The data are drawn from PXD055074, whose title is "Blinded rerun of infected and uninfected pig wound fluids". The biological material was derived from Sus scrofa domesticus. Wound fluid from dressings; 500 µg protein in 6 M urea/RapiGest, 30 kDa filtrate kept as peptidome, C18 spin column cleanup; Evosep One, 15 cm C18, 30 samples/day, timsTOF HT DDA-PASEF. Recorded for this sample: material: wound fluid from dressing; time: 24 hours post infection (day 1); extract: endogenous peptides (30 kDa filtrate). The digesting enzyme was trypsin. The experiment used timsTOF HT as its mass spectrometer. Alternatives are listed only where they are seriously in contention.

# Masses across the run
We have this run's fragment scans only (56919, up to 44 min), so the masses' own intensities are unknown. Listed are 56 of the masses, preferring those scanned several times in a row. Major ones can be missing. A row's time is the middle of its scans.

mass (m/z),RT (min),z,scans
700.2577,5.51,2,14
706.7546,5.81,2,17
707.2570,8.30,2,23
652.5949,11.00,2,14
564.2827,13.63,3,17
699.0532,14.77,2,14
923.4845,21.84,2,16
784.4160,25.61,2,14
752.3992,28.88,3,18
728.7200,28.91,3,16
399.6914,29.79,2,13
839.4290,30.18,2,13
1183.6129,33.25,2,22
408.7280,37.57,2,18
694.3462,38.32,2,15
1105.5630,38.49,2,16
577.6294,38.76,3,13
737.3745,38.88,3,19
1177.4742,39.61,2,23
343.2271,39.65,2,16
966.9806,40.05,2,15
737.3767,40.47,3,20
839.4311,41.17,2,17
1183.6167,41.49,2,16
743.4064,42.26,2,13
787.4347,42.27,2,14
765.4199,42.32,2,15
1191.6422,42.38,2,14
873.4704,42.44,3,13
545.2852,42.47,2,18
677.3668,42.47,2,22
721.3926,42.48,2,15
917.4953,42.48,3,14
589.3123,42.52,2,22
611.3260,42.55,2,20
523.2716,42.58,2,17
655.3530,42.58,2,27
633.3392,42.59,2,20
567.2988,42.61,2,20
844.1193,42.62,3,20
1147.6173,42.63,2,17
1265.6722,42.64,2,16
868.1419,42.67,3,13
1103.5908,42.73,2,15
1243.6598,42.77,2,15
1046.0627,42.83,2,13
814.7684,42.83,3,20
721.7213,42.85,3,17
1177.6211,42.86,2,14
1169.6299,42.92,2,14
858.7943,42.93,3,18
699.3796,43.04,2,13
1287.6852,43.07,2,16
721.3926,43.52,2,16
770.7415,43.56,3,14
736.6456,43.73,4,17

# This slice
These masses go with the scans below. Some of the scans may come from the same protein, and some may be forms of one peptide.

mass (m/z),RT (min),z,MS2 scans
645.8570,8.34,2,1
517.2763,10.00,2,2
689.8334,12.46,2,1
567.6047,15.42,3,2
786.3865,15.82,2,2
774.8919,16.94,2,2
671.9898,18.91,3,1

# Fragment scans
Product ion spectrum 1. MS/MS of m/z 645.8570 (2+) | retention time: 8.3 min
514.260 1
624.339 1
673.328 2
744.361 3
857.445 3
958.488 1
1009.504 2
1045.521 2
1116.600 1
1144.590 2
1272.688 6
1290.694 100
Sequence: TRTAQDALTSVK
Posterior probability: 0.90
Explained peaks:
514.260 1 b10-H2O++
624.339 1 ?
673.328 2 b6
744.361 3 b7
857.445 3 b8
958.488 1 b9
1009.504 2 ?
1045.521 2 b10
1116.600 1 a11
1144.590 2 b11
1272.688 6 ?
1290.694 100 prec

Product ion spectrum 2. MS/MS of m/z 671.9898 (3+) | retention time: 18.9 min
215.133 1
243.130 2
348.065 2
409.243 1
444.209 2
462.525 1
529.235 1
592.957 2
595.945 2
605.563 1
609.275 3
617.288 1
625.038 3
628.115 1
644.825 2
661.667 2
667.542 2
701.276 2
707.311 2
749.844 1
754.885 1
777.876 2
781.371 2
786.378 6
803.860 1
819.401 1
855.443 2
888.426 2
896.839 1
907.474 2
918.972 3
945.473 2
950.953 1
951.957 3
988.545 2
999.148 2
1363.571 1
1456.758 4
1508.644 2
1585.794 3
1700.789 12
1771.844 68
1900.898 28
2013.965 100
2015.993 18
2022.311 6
Sequence: IEAEDTSLLDKM[+15.9949]QDYVK
Posterior probability: 0.30
Explained peaks:
215.133 1 ?
243.130 2 b2
348.065 2 ?
409.243 1 y3
444.209 2 ?
462.525 1 ?
529.235 1 ?
592.957 2 ?
595.945 2 ?
605.563 1 ?
609.275 3 ?
617.288 1 ?
625.038 3 ?
628.115 1 ?
644.825 2 ?
661.667 2 ?
667.542 2 ?
701.276 2 ?
707.311 2 ?
749.844 1 ?
754.885 1 ?
777.876 2 y13-NH3++
781.371 2 ?
786.378 6 y13++
803.860 1 ?
819.401 1 ?
855.443 2 ?
888.426 2 ?
896.839 1 ?
907.474 2 ?
918.972 3 ?
945.473 2 ?
950.953 1 y16++
951.957 3 ?
988.545 2 ?
999.148 2 ?
1363.571 1 ?
1456.758 4 y12
1508.644 2 ?
1585.794 3 ?
1700.789 12 y14
1771.844 68 y15
1900.898 28 y16
2013.965 100 prec
2015.993 18 ?
2022.311 6 ?

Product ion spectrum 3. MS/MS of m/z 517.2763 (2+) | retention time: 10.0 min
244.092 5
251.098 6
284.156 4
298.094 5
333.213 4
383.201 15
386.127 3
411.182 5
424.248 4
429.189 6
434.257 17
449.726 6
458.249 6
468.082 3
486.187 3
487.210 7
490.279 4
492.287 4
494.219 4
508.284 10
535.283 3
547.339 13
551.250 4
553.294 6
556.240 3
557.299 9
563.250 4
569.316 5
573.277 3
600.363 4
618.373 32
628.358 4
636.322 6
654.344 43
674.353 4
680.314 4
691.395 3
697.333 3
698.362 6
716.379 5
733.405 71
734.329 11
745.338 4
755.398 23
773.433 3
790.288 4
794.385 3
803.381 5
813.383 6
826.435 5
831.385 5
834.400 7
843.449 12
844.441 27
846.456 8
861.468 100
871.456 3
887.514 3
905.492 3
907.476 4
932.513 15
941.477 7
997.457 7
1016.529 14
Sequence: TAQDALTSVK
Posterior probability: 0.99
Explained peaks:
244.092 5 int. QD
251.098 6 ?
284.156 4 ?
298.094 5 ?
333.213 4 y3
383.201 15 ?
386.127 3 ?
411.182 5 ?
424.248 4 ?
429.189 6 ?
434.257 17 y4
449.726 6 ?
458.249 6 y9-NH3++
468.082 3 ?
486.187 3 ?
487.210 7 b5
490.279 4 ?
492.287 4 ?
494.219 4 ?
508.284 10 prec-H2O++
535.283 3 ?
547.339 13 y5
551.250 4 ?
553.294 6 ?
556.240 3 ?
557.299 9 ?
563.250 4 ?
569.316 5 ?
573.277 3 ?
600.363 4 y6-H2O
618.373 32 y6
628.358 4 ?
636.322 6 ?
654.344 43 ?
674.353 4 ?
680.314 4 ?
691.395 3 ?
697.333 3 ?
698.362 6 ?
716.379 5 y7-NH3
733.405 71 y7
734.329 11 ?
745.338 4 ?
755.398 23 ?
773.433 3 ?
790.288 4 ?
794.385 3 ?
803.381 5 ?
813.383 6 ?
826.435 5 ?
831.385 5 ?
834.400 7 ?
843.449 12 y8-H2O
844.441 27 y8-NH3
846.456 8 ?
861.468 100 y8
871.456 3 ?
887.514 3 ?
905.492 3 ?
907.476 4 ?
932.513 15 y9
941.477 7 ?
997.457 7 ?
1016.529 14 ?

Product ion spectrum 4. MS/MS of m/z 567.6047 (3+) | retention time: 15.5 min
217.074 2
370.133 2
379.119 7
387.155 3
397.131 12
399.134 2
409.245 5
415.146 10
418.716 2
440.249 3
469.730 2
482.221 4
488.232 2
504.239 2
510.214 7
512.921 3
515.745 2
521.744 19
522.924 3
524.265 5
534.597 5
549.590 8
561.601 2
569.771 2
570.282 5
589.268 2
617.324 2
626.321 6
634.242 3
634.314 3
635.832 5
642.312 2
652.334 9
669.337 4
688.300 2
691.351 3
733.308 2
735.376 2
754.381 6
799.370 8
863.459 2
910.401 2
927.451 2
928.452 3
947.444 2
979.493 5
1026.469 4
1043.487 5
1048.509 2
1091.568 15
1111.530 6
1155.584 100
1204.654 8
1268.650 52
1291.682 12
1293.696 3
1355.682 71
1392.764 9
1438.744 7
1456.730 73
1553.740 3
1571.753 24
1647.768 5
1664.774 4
Sequence: EDTSLLDKM[+15.9949]QDYVK
Posterior probability: 0.99
Explained peaks:
217.074 2 ?
370.133 2 ?
379.119 7 ?
387.155 3 ?
397.131 12 ?
399.134 2 ?
409.245 5 y3
415.146 10 b4-H2O
418.716 2 ?
440.249 3 ?
469.730 2 ?
482.221 4 ?
488.232 2 ?
504.239 2 ?
510.214 7 ?
512.921 3 ?
515.745 2 ?
521.744 19 y8++
522.924 3 ?
524.265 5 y4
534.597 5 ?
549.590 8 ?
561.601 2 prec-H2O+++
569.771 2 y9-NH3++
570.282 5 ?
589.268 2 b10++
617.324 2 ?
626.321 6 y10-NH3++
634.242 3 ?
634.314 3 y5-H2O
635.832 5 ?
642.312 2 ?
652.334 9 y5
669.337 4 y11-H2O++
688.300 2 ?
691.351 3 ?
733.308 2 ?
735.376 2 ?
754.381 6 ?
799.370 8 y6
863.459 2 y7-CH4SO
910.401 2 ?
927.451 2 y7
928.452 3 ?
947.444 2 ?
979.493 5 ?
1026.469 4 ?
1043.487 5 ?
1048.509 2 ?
1091.568 15 y9-CH4SO
1111.530 6 ?
1155.584 100 y9
1204.654 8 y10-CH4SO
1268.650 52 y10
1291.682 12 y11-CH4SO
1293.696 3 ?
1355.682 71 y11
1392.764 9 ?
1438.744 7 y12-H2O
1456.730 73 y12
1553.740 3 y13-H2O
1571.753 24 y13
1647.768 5 ?
1664.774 4 ?

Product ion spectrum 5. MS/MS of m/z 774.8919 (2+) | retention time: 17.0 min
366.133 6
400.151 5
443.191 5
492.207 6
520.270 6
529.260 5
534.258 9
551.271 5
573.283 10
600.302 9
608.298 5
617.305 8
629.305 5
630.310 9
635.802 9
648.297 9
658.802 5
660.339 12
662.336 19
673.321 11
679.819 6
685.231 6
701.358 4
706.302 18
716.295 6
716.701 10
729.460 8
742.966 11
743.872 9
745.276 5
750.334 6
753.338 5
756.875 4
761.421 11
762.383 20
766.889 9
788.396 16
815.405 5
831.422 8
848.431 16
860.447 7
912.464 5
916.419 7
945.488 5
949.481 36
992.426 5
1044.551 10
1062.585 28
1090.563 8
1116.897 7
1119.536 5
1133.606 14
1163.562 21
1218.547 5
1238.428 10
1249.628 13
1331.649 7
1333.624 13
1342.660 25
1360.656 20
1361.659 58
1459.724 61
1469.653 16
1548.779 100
Compared with scan 3, the neutral mass is about 515.23 Da heavier. Shifted by that mass: scan 3's y3 to 848.431 (y8 here), y4 to 949.481 (y9 here), y5 to 1062.585 (y10 here), y6 to 1133.606 (y11 here).
Sequence: TAQDALTSVKESEVA
Posterior probability: 0.99
Explained peaks:
366.133 6 ?
400.151 5 ?
443.191 5 ?
492.207 6 ?
520.270 6 ?
529.260 5 ?
534.258 9 ?
551.271 5 ?
573.283 10 ?
600.302 9 b6
608.298 5 ?
617.305 8 ?
629.305 5 ?
630.310 9 ?
635.802 9 ?
648.297 9 ?
658.802 5 ?
660.339 12 ?
662.336 19 y6
673.321 11 ?
679.819 6 ?
685.231 6 ?
701.358 4 b7
706.302 18 ?
716.295 6 ?
716.701 10 ?
729.460 8 ?
742.966 11 ?
743.872 9 ?
745.276 5 ?
750.334 6 ?
753.338 5 ?
756.875 4 ?
761.421 11 ?
762.383 20 ?
766.889 9 ?
788.396 16 ?
815.405 5 ?
831.422 8 y8-NH3
848.431 16 y8
860.447 7 ?
912.464 5 ?
916.419 7 ?
945.488 5 ?
949.481 36 y9
992.426 5 ?
1044.551 10 y10-H2O
1062.585 28 y10
1090.563 8 ?
1116.897 7 ?
1119.536 5 ?
1133.606 14 y11
1163.562 21 ?
1218.547 5 ?
1238.428 10 ?
1249.628 13 ?
1331.649 7 ?
1333.624 13 ?
1342.660 25 b13-H2O
1360.656 20 b13
1361.659 58 ?
1459.724 61 b14
1469.653 16 ?
1548.779 100 prec

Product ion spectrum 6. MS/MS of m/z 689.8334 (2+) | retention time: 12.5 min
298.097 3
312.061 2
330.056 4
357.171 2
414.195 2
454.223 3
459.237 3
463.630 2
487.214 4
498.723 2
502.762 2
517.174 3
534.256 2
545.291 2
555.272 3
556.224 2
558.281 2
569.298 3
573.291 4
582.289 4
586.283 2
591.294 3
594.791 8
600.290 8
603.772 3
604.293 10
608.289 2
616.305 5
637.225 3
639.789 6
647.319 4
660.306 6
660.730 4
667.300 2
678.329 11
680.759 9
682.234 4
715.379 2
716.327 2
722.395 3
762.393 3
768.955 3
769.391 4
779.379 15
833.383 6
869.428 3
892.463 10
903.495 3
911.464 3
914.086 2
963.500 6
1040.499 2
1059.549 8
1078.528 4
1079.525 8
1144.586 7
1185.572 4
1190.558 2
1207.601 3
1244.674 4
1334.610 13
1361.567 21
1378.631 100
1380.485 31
Relative to scan 5, the neutral mass is about 170.12 Da lighter. Shifted by that mass: scan 5's y8 to 678.329 (y6 here), y9 to 779.379 (y7 here), y10 to 892.463 (y8 here), y11 to 963.500 (y9 here).
Sequence: TAQDALTSVKESE
Posterior probability: 0.99
Explained peaks:
298.097 3 ?
312.061 2 ?
330.056 4 ?
357.171 2 ?
414.195 2 ?
454.223 3 ?
459.237 3 ?
463.630 2 ?
487.214 4 b5
498.723 2 ?
502.762 2 ?
517.174 3 ?
534.256 2 ?
545.291 2 ?
555.272 3 ?
556.224 2 ?
558.281 2 ?
569.298 3 ?
573.291 4 y5-H2O
582.289 4 b6-H2O
586.283 2 ?
591.294 3 y5
594.791 8 y11-H2O++
600.290 8 ?
603.772 3 ?
604.293 10 ?
608.289 2 ?
616.305 5 b12++
637.225 3 ?
639.789 6 ?
647.319 4 ?
660.306 6 ?
660.730 4 ?
667.300 2 ?
678.329 11 y6
680.759 9 ?
682.234 4 ?
715.379 2 ?
716.327 2 ?
722.395 3 ?
762.393 3 ?
768.955 3 ?
769.391 4 ?
779.379 15 y7
833.383 6 ?
869.428 3 b9-H2O
892.463 10 y8
903.495 3 ?
911.464 3 ?
914.086 2 ?
963.500 6 y9
1040.499 2 ?
1059.549 8 ?
1078.528 4 y10
1079.525 8 ?
1144.586 7 b11
1185.572 4 ?
1190.558 2 ?
1207.601 3 ?
1244.674 4 ?
1334.610 13 ?
1361.567 21 ?
1378.631 100 ?
1380.485 31 ?

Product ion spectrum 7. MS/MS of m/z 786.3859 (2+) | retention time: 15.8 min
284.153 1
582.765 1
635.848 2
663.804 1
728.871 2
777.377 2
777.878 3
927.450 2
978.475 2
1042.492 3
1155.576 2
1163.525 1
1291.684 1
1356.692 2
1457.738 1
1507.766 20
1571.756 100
Sequence: DTSLLDKM[+15.9949]QDYVK
Posterior probability: 0.90
Explained peaks:
284.153 1 ?
582.765 1 ?
635.848 2 ?
663.804 1 b11++
728.871 2 y12++
777.377 2 prec-H2O++
777.878 3 prec-NH3++
927.450 2 y7
978.475 2 ?
1042.492 3 y8
1155.576 2 y9
1163.525 1 b10
1291.684 1 y11-CH4SO
1356.692 2 ?
1457.738 1 ?
1507.766 20 ?
1571.756 100 prec

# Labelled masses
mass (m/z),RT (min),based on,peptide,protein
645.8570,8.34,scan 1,TRTAQDALTSVK,APOC3
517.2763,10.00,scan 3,TAQDALTSVK,APOC3
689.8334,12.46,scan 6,TAQDALTSVKESE,APOC3
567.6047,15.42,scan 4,EDTSLLDKM[+15.9949]QDYVK,APOC3
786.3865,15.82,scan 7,DTSLLDKM[+15.9949]QDYVK,APOC3
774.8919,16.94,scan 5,TAQDALTSVKESEVA,APOC3
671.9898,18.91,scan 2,IEAEDTSLLDKM[+15.9949]QDYVK (only a guess),"APOC3, if the peptide is right"

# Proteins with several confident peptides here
- Scans 1, 3, 4, 5, 6 and 7: 6 peptides of Apolipoprotein C-III (APOC3, P27917). These scans cover residues 24-37 and 40-56 of its 96 residues. Scan 2 may belong here too.